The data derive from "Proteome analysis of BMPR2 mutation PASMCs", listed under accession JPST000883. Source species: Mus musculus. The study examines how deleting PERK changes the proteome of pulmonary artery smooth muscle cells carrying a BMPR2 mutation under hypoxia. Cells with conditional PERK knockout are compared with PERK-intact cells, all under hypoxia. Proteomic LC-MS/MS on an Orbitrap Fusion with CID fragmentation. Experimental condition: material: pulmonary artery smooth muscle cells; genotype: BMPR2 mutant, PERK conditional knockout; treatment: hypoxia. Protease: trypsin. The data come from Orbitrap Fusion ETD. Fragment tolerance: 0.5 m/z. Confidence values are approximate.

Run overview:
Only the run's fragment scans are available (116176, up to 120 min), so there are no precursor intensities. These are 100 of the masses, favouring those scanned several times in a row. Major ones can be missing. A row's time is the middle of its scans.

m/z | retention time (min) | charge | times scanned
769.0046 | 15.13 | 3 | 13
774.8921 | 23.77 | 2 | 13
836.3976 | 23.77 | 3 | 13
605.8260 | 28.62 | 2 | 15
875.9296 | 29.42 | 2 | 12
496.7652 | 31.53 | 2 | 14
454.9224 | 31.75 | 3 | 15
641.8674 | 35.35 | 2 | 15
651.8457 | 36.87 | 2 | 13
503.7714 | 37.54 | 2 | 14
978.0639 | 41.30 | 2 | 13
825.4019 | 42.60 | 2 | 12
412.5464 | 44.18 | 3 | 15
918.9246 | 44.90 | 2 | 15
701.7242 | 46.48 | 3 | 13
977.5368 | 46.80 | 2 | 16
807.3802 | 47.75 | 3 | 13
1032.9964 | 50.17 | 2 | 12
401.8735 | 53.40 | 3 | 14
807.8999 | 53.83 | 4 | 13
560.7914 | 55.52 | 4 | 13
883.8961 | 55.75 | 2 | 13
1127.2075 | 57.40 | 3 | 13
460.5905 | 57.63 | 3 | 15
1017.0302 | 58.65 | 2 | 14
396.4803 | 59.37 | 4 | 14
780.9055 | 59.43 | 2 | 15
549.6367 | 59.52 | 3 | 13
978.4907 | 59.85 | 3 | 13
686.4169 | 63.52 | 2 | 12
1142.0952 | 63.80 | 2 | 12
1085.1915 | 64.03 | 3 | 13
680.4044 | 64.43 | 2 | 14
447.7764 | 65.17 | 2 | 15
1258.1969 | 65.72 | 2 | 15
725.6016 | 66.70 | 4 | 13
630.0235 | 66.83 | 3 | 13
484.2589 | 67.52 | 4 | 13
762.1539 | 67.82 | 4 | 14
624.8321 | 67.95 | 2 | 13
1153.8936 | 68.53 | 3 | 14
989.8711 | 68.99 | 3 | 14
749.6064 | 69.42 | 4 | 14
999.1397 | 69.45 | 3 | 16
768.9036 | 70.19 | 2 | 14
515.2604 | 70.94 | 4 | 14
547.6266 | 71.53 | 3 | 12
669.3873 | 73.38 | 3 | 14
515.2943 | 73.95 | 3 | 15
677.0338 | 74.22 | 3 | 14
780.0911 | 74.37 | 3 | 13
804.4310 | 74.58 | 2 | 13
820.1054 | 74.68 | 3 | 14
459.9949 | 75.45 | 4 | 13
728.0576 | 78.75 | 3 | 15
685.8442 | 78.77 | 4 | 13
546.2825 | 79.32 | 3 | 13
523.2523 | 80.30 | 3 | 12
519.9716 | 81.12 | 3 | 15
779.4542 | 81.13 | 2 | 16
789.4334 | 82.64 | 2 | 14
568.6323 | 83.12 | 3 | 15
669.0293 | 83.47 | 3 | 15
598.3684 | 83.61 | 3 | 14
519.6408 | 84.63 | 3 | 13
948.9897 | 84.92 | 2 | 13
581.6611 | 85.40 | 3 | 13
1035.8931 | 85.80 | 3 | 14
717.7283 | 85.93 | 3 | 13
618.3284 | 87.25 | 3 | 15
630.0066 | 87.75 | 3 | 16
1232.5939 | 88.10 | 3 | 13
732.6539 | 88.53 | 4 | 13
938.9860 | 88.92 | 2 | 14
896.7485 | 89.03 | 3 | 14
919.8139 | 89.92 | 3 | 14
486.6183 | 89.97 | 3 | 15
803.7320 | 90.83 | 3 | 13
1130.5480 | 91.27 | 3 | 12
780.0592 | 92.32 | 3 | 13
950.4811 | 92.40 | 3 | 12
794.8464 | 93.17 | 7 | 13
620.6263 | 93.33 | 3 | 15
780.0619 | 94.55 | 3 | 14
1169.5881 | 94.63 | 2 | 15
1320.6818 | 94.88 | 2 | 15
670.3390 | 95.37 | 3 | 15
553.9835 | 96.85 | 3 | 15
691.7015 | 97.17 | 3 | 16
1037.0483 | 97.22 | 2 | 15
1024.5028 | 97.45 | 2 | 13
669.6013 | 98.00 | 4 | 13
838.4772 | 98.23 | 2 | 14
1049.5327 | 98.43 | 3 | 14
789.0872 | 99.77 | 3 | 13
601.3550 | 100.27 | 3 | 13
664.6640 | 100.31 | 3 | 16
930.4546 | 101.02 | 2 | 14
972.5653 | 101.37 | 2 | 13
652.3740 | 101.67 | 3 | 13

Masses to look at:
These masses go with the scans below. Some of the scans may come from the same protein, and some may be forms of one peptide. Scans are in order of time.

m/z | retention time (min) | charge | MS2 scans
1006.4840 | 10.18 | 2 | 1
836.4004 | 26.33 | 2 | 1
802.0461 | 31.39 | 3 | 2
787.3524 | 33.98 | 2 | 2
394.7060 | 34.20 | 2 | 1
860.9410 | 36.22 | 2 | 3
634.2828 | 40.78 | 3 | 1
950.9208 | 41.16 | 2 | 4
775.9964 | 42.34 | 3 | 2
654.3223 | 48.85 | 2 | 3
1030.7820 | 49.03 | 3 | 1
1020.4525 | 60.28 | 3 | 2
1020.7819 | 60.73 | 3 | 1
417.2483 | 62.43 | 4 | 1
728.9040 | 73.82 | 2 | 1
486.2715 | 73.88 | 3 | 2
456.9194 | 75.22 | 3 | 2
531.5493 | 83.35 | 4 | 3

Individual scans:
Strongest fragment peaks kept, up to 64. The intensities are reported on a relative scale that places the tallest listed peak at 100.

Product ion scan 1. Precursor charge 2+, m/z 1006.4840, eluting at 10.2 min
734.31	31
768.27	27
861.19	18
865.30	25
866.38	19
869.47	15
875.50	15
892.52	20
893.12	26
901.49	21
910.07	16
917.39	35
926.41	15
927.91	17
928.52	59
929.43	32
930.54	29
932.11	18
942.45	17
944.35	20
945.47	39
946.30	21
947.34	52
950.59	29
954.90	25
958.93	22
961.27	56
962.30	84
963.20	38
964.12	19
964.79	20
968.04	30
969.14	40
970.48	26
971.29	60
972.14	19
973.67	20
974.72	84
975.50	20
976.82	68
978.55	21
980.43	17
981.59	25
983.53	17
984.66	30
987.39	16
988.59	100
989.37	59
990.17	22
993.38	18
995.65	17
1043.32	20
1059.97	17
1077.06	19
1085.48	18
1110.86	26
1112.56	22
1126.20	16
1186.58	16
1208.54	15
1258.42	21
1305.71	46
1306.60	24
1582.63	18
Peak labels:
y7: 917.39
y10 +PGH: 1208.54
y11 +P: 1305.71
b8: 901.49
b11 +GHY: 1258.42
y11 isotope: 1306.60
Proposed sequence: IC(cam)VSSC(cam)PPGHYHADKKR
Match confidence: fairly confident, 90%
Other contenders: none
From: Proprotein convertase subtilisin/kexin type 5 (Pcsk5, Q04592)

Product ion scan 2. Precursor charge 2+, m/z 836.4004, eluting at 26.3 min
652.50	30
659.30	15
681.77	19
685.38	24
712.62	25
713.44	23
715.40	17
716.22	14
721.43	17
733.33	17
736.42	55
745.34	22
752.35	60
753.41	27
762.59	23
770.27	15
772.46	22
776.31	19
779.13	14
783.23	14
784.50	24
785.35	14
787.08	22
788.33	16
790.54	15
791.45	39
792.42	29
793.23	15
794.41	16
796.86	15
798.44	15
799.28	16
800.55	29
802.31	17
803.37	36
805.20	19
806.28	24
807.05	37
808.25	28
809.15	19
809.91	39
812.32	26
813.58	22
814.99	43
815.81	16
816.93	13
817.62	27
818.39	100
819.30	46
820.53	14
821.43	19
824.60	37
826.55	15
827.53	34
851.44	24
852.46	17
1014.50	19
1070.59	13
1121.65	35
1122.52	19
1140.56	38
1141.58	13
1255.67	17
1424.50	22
Peak labels:
y7: 752.35
y8 +V: 851.44
y10 +C(cam)E: 1140.56
y11 +D: 1255.67
y13(2+) +SE: 736.42
b7: 821.43
b13: 1424.50
precursor-18(2+): 827.53
y7 isotope: 753.41
y10 isotope: 1141.58
Proposed sequence: SLSEDC(cam)EVGGYKVTK
Match confidence: confident, 99%
Other contenders: none
From: Cytochrome P450 4V2 (Cyp4v2, Q9DBW0)

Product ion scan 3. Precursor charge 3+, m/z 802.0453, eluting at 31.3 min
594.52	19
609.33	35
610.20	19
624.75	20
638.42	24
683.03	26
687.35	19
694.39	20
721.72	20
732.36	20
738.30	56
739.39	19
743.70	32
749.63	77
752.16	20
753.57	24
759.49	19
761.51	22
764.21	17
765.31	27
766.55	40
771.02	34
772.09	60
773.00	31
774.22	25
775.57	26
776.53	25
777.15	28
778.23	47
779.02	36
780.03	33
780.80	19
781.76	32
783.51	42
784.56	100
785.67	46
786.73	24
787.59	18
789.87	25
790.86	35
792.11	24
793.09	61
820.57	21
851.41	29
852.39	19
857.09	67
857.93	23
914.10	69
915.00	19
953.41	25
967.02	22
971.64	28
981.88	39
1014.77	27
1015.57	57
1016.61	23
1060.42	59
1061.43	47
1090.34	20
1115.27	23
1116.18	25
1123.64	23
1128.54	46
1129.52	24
Peak labels:
y5: 609.33
y6 +E: 738.30
y7 +L: 851.41
y9 +NY: 1128.54
y11(2+) +HV: 683.03
y14(2+) +PNH: 857.09
y15(2+) +N: 914.10
y16(2+) +D: 971.64
y19(2+) +GC(cam)S: 1123.64
y19(3+): 749.63
b14(2+): 777.15
b17(2+) +LEH: 967.02
y6 isotope: 739.39
y7 isotope: 852.39
y9 isotope: 1129.52
Proposed sequence: ASGC(cam)SDNPNHHVNYLEHVVVR
Match confidence: confident, 99%
Other contenders: none
From: Proprotein convertase subtilisin/kexin type 5 (Pcsk5, Q04592)

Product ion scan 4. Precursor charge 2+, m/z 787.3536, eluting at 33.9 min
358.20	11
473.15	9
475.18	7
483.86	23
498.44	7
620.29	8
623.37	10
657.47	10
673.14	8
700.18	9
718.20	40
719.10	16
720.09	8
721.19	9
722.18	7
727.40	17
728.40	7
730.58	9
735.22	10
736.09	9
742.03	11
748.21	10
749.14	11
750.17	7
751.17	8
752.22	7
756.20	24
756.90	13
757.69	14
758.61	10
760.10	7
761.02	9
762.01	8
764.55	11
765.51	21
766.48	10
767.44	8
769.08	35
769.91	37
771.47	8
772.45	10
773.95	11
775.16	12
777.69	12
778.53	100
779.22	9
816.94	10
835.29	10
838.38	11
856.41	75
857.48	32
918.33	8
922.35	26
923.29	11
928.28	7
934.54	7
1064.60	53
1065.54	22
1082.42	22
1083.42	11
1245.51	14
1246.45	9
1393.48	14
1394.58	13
Peak labels:
y4: 358.20
y5 +D: 473.15
y6 +F: 620.29
y9 +SNT: 922.35
y10 +C(cam): 1082.42
y11 +Y: 1245.51
y11(2+): 623.37
b4-17: 475.18
y7 or b6-18: 721.19
y8 or b7-18: 835.29
precursor-18(2+): 778.53
y9 isotope: 923.29
y11 isotope: 1246.45
Proposed sequence: QSLYC(cam)SNTFDGPGK
Match confidence: confident, 99%
Other contenders: none
From: Matrix metalloproteinase-19 (Mmp19, Q9JHI0)

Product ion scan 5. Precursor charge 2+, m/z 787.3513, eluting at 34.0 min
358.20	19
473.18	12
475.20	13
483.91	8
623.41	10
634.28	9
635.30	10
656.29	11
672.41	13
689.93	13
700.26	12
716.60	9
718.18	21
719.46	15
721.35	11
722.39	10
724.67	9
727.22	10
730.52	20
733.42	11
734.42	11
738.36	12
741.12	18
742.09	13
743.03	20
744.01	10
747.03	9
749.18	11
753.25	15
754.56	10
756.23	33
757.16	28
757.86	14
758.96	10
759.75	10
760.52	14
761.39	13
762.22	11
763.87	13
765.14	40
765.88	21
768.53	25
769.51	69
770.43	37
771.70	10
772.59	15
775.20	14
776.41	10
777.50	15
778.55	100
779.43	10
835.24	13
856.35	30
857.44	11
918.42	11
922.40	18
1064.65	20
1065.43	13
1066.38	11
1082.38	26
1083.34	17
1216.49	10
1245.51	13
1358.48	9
The same precursor as scan 4 and at about the same time. Shared peaks include that scan's y4, y5, y9, y10, y11 and y11(2+).
Peak labels:
y4: 358.20
y5 +D: 473.18
y9: 922.40
y10 +C(cam): 1082.38
y11 +Y: 1245.51
y11(2+): 623.41
y12 +L: 1358.48
b10: 1216.49
b4-17: 475.20
b5-18: 634.28
b5-17: 635.30
y7 or b6-18: 721.35
y8 or b7-18: 835.24
precursor-18(2+): 778.55
Proposed sequence: QSLYC(cam)SNTFDGPGK
Match confidence: confident, 99%
Other contenders: none
From: Matrix metalloproteinase-19 (Mmp19, Q9JHI0)

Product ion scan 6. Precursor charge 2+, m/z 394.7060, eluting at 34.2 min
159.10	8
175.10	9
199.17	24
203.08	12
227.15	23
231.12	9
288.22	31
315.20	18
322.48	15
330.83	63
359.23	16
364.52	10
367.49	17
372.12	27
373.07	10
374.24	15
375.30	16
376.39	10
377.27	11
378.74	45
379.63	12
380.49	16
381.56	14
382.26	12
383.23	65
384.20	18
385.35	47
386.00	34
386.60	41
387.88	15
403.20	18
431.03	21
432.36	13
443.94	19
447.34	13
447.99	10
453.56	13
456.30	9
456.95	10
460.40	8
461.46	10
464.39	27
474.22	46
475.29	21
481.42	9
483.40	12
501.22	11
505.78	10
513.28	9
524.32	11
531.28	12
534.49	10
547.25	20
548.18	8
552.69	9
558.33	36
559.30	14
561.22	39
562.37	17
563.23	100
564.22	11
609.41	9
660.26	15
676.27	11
Peak labels:
y1 +R: 175.10
y2 +I: 288.22
y3 +D: 403.20
y4 +A: 474.22
y5 +W: 660.26
y5(2+): 330.83
b3 +AGW: 315.20
b5 +AD: 501.22
precursor-18(2+): 385.35
imm(W): 159.10
Proposed sequence: AGWADIR
Match confidence: confident, 99%
Other contenders: none
From: Matrix metalloproteinase-19 (Mmp19, Q9JHI0)

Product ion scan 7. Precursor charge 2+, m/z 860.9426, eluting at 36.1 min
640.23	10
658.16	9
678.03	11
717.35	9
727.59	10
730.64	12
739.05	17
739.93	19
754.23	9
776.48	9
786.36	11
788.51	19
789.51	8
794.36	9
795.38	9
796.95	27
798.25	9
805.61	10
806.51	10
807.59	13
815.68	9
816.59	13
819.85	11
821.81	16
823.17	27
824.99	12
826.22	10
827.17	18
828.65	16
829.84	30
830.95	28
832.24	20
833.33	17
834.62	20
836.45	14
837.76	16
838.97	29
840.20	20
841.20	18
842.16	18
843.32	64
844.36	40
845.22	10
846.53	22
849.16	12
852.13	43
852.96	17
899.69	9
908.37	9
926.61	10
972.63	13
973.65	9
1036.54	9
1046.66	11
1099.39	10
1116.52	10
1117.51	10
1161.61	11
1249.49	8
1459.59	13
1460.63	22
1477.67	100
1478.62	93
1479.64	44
Peak labels:
b10: 1249.49
b12 +LD: 1477.67
y10-17: 1161.61
b12-17: 1460.63
precursor-18(2+): 852.13
b12 isotope: 1478.62
Proposed sequence: ERKESLDVYELDPK
Match confidence: tentative, 60%
Other contenders: none
From: Acid ceramidase (Asah1, Q9WV54), if the peptide is right

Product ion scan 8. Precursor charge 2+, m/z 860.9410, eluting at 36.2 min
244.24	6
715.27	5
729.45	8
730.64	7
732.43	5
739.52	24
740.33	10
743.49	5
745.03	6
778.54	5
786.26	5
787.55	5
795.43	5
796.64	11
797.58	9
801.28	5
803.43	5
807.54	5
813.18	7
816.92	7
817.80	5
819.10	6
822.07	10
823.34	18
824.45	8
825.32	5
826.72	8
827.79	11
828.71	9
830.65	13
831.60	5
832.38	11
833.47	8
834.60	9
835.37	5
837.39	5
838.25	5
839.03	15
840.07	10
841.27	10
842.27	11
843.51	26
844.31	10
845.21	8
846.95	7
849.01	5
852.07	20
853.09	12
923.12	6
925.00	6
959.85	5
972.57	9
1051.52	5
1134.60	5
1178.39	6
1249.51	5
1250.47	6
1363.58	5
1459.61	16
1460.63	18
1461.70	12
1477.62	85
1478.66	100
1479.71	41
Peak labels:
y2 +PK: 244.24
y13(2+): 796.64
b6: 743.49
b10: 1249.51
b12 +LD: 1477.62
b12(2+): 739.52
b12-18: 1459.61
b12-17: 1460.63
a6: 715.27
precursor-18(2+): 852.07
b12-17 isotope: 1461.70
Proposed sequence: ERKESLDVYELDPK
Match confidence: fairly confident, 90%
Other contenders: none
From: Acid ceramidase (Asah1, Q9WV54)

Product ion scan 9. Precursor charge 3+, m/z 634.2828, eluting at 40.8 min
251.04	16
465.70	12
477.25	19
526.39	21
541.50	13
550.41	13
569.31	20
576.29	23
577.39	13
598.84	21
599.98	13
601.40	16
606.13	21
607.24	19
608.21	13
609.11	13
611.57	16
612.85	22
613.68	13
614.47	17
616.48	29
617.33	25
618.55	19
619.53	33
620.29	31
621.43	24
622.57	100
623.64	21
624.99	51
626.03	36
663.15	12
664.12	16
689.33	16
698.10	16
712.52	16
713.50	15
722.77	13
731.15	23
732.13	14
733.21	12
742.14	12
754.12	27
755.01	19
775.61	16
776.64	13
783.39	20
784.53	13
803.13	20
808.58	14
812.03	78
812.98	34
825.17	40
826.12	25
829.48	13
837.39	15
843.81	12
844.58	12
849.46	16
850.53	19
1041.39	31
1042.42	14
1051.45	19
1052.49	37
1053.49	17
Peak labels:
y6: 783.39
y9(2+) +QST: 550.41
y12(2+) +SHA: 698.10
y14(2+) +DL: 812.03
b6: 731.15
b14(2+): 829.48
b5-18: 576.29
a2: 251.04
b8(2+) or y12(3+): 465.70
b6 isotope: 732.13
y6 isotope: 784.53
Proposed sequence: DYDLSHAQSTYFNDPK
Match confidence: confident, 99%
Other contenders: none
From: Proprotein convertase subtilisin/kexin type 5 (Pcsk5, Q04592)

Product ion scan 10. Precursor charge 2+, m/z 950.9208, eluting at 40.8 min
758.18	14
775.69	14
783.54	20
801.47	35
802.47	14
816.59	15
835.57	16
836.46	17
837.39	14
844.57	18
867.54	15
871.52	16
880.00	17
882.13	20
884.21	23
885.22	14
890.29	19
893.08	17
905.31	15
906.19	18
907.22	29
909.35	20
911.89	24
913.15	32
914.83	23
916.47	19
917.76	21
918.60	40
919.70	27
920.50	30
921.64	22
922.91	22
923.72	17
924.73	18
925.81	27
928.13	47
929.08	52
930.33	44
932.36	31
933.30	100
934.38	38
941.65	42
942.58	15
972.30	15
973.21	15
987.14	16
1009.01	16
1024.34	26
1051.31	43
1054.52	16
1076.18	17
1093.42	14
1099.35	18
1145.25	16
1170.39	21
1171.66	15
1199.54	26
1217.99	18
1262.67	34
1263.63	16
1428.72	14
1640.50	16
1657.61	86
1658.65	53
Peak labels:
y6: 783.54
y7 +T: 884.21
y9 +QS: 1099.35
y10 +A: 1170.39
b8: 930.33
b12: 1428.72
b14 +ND: 1657.61
precursor-18(2+): 941.65
y7 isotope: 885.22
b14 isotope: 1658.65
Proposed sequence: DYDLSHAQSTYFNDPK
Match confidence: confident, 99%
Other contenders: none
From: Proprotein convertase subtilisin/kexin type 5 (Pcsk5, Q04592)

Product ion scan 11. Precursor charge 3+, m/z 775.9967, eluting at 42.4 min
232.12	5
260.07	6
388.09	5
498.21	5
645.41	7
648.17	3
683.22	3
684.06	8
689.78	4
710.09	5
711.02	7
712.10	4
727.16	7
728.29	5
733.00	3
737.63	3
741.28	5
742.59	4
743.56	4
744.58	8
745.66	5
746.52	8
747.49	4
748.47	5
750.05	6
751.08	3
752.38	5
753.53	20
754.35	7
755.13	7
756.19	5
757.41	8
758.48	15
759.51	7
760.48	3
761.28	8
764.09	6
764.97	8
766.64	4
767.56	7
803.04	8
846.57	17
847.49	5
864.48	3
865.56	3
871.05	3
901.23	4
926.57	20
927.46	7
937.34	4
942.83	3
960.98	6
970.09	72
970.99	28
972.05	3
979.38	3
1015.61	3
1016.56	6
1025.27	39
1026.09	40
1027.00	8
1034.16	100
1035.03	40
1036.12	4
Peak labels:
y8: 864.48
y9 +D: 979.38
y13(2+): 753.53
y14(2+) +V: 803.04
y15(2+) +S: 846.57
y16(2+) +C(cam): 926.57
y17(2+) +S: 970.09
y18(2+) +Q: 1034.16
b2 +C(cam)V: 260.07
b3 +Q: 388.09
a2: 232.12
Proposed sequence: C(cam)VQSC(cam)SVSYYLDHSSEGGYK
Match confidence: confident, 99%
Other contenders: none
From: Proprotein convertase subtilisin/kexin type 5 (Pcsk5, Q04592)

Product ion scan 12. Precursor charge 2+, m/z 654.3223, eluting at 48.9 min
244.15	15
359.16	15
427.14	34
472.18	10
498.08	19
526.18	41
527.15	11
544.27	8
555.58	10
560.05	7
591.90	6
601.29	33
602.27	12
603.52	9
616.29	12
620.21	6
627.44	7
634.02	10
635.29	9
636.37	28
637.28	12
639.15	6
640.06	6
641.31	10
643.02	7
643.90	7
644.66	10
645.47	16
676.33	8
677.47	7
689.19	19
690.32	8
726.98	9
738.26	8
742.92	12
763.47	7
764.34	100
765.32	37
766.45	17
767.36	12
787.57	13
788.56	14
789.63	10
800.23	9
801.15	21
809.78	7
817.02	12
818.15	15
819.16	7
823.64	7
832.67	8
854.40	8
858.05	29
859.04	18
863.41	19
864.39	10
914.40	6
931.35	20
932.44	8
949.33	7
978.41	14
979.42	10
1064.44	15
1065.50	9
Peak labels:
y2 +PK: 244.15
y3 +D: 359.16
y4 +L: 472.18
y5 +E: 601.29
y6 +Y: 764.34
y7 +V: 863.41
y8 +D: 978.41
b5: 544.27
b8 +YEL: 949.33
b9 +D: 1064.44
b4-18: 427.14
b5-18: 526.18
b6-18: 689.19
b8-18: 931.35
precursor-18(2+): 645.47
b5-18 isotope: 527.15
y5 isotope: 602.27
b6-18 isotope: 690.32
y6 isotope: 765.32
y7 isotope: 864.39
b8-18 isotope: 932.44
y8 isotope: 979.42
b9 isotope: 1065.50
Proposed sequence: ESLDVYELDPK
Match confidence: confident, 99%
Other contenders: none
From: Acid ceramidase (Asah1, Q9WV54)

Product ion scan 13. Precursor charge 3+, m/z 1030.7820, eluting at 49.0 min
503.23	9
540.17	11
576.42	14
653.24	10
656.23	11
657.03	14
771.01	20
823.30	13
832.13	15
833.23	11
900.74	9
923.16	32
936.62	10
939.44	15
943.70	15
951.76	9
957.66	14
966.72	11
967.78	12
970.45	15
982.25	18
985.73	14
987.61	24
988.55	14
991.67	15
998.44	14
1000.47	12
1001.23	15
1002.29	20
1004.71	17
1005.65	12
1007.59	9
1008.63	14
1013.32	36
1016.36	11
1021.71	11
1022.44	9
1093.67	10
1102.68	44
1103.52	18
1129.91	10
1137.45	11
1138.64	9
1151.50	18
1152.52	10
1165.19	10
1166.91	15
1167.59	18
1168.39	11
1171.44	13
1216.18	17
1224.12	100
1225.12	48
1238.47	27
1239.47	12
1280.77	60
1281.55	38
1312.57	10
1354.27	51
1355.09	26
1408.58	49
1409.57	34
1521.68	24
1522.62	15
Peak labels:
y4: 503.23
y8: 939.44
y10 +PD: 1151.50
y10(2+): 576.42
y13(2+) +TQC(cam): 771.01
y15(2+) +C(cam)V: 900.74
y17(2+) +SS: 987.61
y19(2+) +ET: 1102.68
y20(2+) +E: 1166.91
y21(2+) +N: 1224.12
y22(2+) +L: 1280.77
y23(2+) +F: 1354.27
y24(3+) +Y: 957.66
b8: 1016.36
b16(2+): 970.45
b24(2+): 1408.58
b8-18: 998.44
y10 isotope: 1152.52
Proposed sequence: YGYFLNEETSSC(cam)VTQC(cam)PDGSYEDIKK
Match confidence: confident, 99%
Other contenders: none
From: Proprotein convertase subtilisin/kexin type 5 (Pcsk5, Q04592)

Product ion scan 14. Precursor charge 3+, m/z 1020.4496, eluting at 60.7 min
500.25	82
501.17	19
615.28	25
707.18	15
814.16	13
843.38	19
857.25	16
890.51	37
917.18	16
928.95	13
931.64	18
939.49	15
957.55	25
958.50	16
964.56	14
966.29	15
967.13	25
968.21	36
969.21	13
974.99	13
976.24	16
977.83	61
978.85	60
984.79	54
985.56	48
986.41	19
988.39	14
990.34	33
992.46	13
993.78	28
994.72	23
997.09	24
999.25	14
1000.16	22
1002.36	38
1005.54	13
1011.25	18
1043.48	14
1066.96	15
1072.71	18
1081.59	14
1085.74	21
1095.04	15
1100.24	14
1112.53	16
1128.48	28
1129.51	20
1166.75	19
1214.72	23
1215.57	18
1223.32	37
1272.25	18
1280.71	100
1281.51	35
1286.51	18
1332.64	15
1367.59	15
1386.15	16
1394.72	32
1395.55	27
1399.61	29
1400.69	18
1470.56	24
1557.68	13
Peak labels:
y4: 500.25
y5 +D: 615.28
y7 +DL: 843.38
y10 +NGN: 1128.48
b11: 1286.51
b12 +L: 1399.61
b13 +A: 1470.56
b14 +S: 1557.68
b16(2+) +C(cam)D: 917.18
b17(2+) +V: 966.29
b21(2+): 1166.75
b22(2+) +L: 1223.32
b23(2+) +D: 1280.71
b25(2+) +PM: 1394.72
y8 or b17-18(2+): 957.55
y4 isotope: 501.17
y10 isotope: 1129.51
b12 isotope: 1400.69
Proposed sequence: THPDLMQNYDALASC(cam)DVNGNDLDPMPR
Match confidence: confident, 99%
Other contenders: none
From: Proprotein convertase subtilisin/kexin type 5 (Pcsk5, Q04592)

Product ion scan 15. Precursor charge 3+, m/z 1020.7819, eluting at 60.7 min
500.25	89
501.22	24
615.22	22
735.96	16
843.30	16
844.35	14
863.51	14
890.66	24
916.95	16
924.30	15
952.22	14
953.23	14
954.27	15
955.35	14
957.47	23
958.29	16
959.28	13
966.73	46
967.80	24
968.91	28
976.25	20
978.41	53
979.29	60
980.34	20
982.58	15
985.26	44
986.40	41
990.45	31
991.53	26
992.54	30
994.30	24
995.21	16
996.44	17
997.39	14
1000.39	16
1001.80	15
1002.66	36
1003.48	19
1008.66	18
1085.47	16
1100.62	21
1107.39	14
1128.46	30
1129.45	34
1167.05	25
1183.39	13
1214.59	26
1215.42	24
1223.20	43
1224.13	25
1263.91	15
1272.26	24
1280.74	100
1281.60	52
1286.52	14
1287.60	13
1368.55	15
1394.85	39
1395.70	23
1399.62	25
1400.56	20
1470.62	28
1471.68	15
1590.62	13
Peak labels:
y4: 500.25
y5 +D: 615.22
y7 +DL: 843.30
y8 +N: 957.47
y10 +NG: 1128.46
y21(2+): 1183.39
b11: 1286.52
b12 +L: 1399.62
b13 +A: 1470.62
b13(2+): 735.96
b16(2+) +SC(cam)D: 916.95
b17(2+) +V: 966.73
b22(2+): 1223.20
b23(2+) +D: 1280.74
b25(2+) +PM: 1394.85
y9-18: 996.44
y4 isotope: 501.22
y8 isotope: 958.29
y9-18 isotope: 997.39
b11 isotope: 1287.60
b12 isotope: 1400.56
b13 isotope: 1471.68
Proposed sequence: THPDLMQNYDALASC(cam)DVNGNDLDPMPR selected as M+1
Match confidence: tentative, 55%
Other contenders: THPDLMQNYDALASC(cam)DVN(deam)GNDLDPMPR - doubtful, 30%
The extra dalton could be deamidation or an isotope peak.
From: Proprotein convertase subtilisin/kexin type 5 (Pcsk5, Q04592)

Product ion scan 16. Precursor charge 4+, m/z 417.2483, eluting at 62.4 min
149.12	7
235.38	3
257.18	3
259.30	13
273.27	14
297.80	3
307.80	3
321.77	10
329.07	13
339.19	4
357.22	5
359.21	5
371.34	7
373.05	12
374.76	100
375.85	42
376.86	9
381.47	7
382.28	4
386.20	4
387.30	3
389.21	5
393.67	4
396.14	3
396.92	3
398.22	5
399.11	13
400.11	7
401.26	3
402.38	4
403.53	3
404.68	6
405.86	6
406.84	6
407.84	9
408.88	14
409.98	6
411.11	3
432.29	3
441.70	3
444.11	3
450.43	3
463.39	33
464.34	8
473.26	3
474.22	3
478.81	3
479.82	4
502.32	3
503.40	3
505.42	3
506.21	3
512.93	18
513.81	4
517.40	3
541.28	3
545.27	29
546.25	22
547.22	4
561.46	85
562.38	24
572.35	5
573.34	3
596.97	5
Peak labels:
y4: 389.21
y5 +L: 502.32
y8(2+) +YFI: 463.39
y9(2+) +V: 512.93
y10(2+) +P: 561.46
y10(3+): 374.76
b4: 474.22
b5 +A: 545.27
b5(2+): 273.27
b6(2+) +P: 321.77
Proposed sequence: TKIMAPVYFILGGKK
Match confidence: confident, 99%
Other contenders: none
From: Acid ceramidase (Asah1, Q9WV54)

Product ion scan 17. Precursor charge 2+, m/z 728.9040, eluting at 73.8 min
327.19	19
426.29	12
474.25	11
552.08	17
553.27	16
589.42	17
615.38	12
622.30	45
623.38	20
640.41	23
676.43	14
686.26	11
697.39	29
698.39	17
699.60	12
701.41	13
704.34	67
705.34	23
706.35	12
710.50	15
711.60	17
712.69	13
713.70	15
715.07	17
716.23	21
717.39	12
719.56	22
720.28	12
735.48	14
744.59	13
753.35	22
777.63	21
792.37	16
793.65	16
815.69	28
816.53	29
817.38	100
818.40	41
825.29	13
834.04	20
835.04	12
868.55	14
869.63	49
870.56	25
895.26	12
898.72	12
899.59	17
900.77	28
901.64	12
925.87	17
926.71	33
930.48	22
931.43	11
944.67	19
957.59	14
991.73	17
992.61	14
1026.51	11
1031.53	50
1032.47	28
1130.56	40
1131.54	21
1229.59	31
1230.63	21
Peak labels:
y4: 474.25
y5 +D: 589.42
y6 +D: 704.34
y7 +L: 817.38
y8 +I: 930.48
y9 +T: 1031.53
y10 +V: 1130.56
y11 +V: 1229.59
y11(2+): 615.38
b3 +NIV: 327.19
b4 +V: 426.29
b6 +TI: 640.41
b8 +LD: 868.55
y6-18: 686.26
b6-18: 622.30
b7-18: 735.48
y6 isotope: 705.34
y7 isotope: 818.40
y8 isotope: 931.43
y9 isotope: 1032.47
y10 isotope: 1131.54
y11 isotope: 1230.63
Proposed sequence: NIVVTILDDGIER
Match confidence: confident, 99%
Other contenders: none
From: Proprotein convertase subtilisin/kexin type 5 (Pcsk5, Q04592)

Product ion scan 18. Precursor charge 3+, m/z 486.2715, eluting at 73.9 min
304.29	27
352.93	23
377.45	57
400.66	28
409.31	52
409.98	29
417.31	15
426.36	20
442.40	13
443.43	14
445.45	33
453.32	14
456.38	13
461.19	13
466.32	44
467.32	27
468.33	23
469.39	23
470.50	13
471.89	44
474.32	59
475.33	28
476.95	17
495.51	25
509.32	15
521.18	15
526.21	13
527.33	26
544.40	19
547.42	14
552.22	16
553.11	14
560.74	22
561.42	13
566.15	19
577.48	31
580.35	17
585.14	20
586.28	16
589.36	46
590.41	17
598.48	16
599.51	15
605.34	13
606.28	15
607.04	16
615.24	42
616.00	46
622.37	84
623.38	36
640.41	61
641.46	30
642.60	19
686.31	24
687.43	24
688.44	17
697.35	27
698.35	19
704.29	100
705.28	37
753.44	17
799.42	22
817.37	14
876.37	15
Same neutral mass as scan 17, at another charge and at about the same time. Shared peaks include scan 17's b4, b6, y4, y5, y6, y7 and y11(2+).
Peak labels:
y2 +ER: 304.29
y3 +I: 417.31
y4 +G: 474.32
y5 +D: 589.36
y6 +D: 704.29
y6(2+): 352.93
y7 +L: 817.37
y7(2+): 409.31
y11(2+): 615.24
b4: 426.36
b5 +T: 527.33
b6 +I: 640.41
b7 +L: 753.44
b7(2+): 377.45
b11(2+): 577.48
b5-18: 509.32
y5 isotope: 590.41
b6 isotope: 641.46
y6 isotope: 705.28
Proposed sequence: NIVVTILDDGIER
Match confidence: confident, 99%
Other contenders: none
From: Proprotein convertase subtilisin/kexin type 5 (Pcsk5, Q04592)

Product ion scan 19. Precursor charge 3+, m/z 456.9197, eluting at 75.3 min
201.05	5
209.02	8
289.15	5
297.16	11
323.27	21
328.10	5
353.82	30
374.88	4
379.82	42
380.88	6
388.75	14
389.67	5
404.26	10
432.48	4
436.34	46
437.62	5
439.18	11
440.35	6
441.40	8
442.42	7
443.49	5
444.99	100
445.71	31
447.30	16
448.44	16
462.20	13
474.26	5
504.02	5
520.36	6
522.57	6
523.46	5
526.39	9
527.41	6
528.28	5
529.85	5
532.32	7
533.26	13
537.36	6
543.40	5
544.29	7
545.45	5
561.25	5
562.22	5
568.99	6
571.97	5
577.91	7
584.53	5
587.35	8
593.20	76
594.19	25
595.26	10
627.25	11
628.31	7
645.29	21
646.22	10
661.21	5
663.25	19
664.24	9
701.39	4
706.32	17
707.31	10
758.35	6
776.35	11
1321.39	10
Peak labels:
y4: 462.20
y5 +M: 593.20
y5(2+): 297.16
y6 +L: 706.32
y6(2+): 353.82
y7(2+) +T: 404.26
y10(2+) +VFT: 577.91
b6: 663.25
b7 +L: 776.35
b7(2+): 388.75
b10(2+) +MDV: 561.25
b5-18: 544.29
b6-18: 645.29
b6-18(2+): 323.27
b7-18: 758.35
b7-18(2+): 379.82
b8-18(2+) or y8-18(2+): 445.71
y5 isotope: 594.19
b6-18 isotope: 646.22
b6 isotope: 664.24
y6 isotope: 707.31
Proposed sequence: LTVFTTLMDVTK
Match confidence: confident, 99%
Other contenders: none
From: Acid ceramidase (Asah1, Q9WV54)

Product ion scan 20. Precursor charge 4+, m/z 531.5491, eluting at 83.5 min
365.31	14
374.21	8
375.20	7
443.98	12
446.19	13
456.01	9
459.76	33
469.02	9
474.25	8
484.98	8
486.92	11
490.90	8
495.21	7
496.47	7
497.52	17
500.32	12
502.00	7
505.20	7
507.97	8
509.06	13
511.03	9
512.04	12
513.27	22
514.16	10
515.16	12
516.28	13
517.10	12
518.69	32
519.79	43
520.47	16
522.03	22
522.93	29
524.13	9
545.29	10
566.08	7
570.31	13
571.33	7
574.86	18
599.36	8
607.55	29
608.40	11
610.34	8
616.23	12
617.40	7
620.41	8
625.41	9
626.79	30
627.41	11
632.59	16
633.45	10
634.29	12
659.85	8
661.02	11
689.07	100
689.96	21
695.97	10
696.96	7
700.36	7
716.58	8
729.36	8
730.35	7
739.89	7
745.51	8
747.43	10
Peak labels:
y3 +LNK: 374.21
y5 +PV: 570.31
y9(2+): 500.32
y11(2+) +DV: 607.55
y12(2+) +Y: 689.07
y12(3+): 459.76
y13(2+) +I: 745.51
b6: 634.29
b7 +I: 747.43
b9(2+) +YD: 513.27
b7-18: 729.36
Proposed sequence: NLSFATIYDVLSTKPVLNK
Match confidence: fairly confident, 90%
Other contenders: none
From: Acid ceramidase (Asah1, Q9WV54)

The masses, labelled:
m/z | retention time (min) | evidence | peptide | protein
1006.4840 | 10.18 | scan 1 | IC(cam)VSSC(cam)PPGHYHADKKR | Pcsk5
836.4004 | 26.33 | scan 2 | SLSEDC(cam)EVGGYKVTK | Cyp4v2
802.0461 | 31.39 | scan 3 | ASGC(cam)SDNPNHHVNYLEHVVVR | Pcsk5
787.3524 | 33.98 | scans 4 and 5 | QSLYC(cam)SNTFDGPGK | Mmp19
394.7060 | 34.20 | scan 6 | AGWADIR | Mmp19
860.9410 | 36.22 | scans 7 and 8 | ERKESLDVYELDPK | Asah1
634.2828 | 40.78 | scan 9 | DYDLSHAQSTYFNDPK | Pcsk5
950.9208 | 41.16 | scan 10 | DYDLSHAQSTYFNDPK | Pcsk5
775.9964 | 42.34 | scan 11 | C(cam)VQSC(cam)SVSYYLDHSSEGGYK | Pcsk5
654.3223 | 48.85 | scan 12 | ESLDVYELDPK | Asah1
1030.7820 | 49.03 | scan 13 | YGYFLNEETSSC(cam)VTQC(cam)PDGSYEDIKK | Pcsk5
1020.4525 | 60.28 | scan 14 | THPDLMQNYDALASC(cam)DVNGNDLDPMPR | Pcsk5
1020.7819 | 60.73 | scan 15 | THPDLMQNYDALASC(cam)DVNGNDLDPMPR selected as M+1 (uncertain) | Pcsk5
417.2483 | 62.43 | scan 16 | TKIMAPVYFILGGKK | Asah1
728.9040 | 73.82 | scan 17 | NIVVTILDDGIER | Pcsk5
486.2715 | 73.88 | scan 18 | NIVVTILDDGIER | Pcsk5
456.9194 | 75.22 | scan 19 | LTVFTTLMDVTK | Asah1
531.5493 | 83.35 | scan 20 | NLSFATIYDVLSTKPVLNK | Asah1

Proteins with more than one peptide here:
- Scans 1, 3, 9, 10, 11, 13, 14, 15, 17 and 18: 7 peptides of Proprotein convertase subtilisin/kexin type 5 (Pcsk5, Q04592). These scans cover residues 117-132, 166-205, 493-513, 671-687, 711-736 and 816-835 of its 1877 residues.
- Scans 4, 5 and 6: 2 peptides of Matrix metalloproteinase-19 (Mmp19, Q9JHI0). These scans cover residues 150-156 and 163-176 of its 527 residues.
- Scans 8, 12, 16, 19 and 20: 5 peptides of Acid ceramidase (Asah1, Q9WV54). These scans cover residues 272-286, 296-309 and 347-377 of its 394 residues. Scan 7 may belong here too.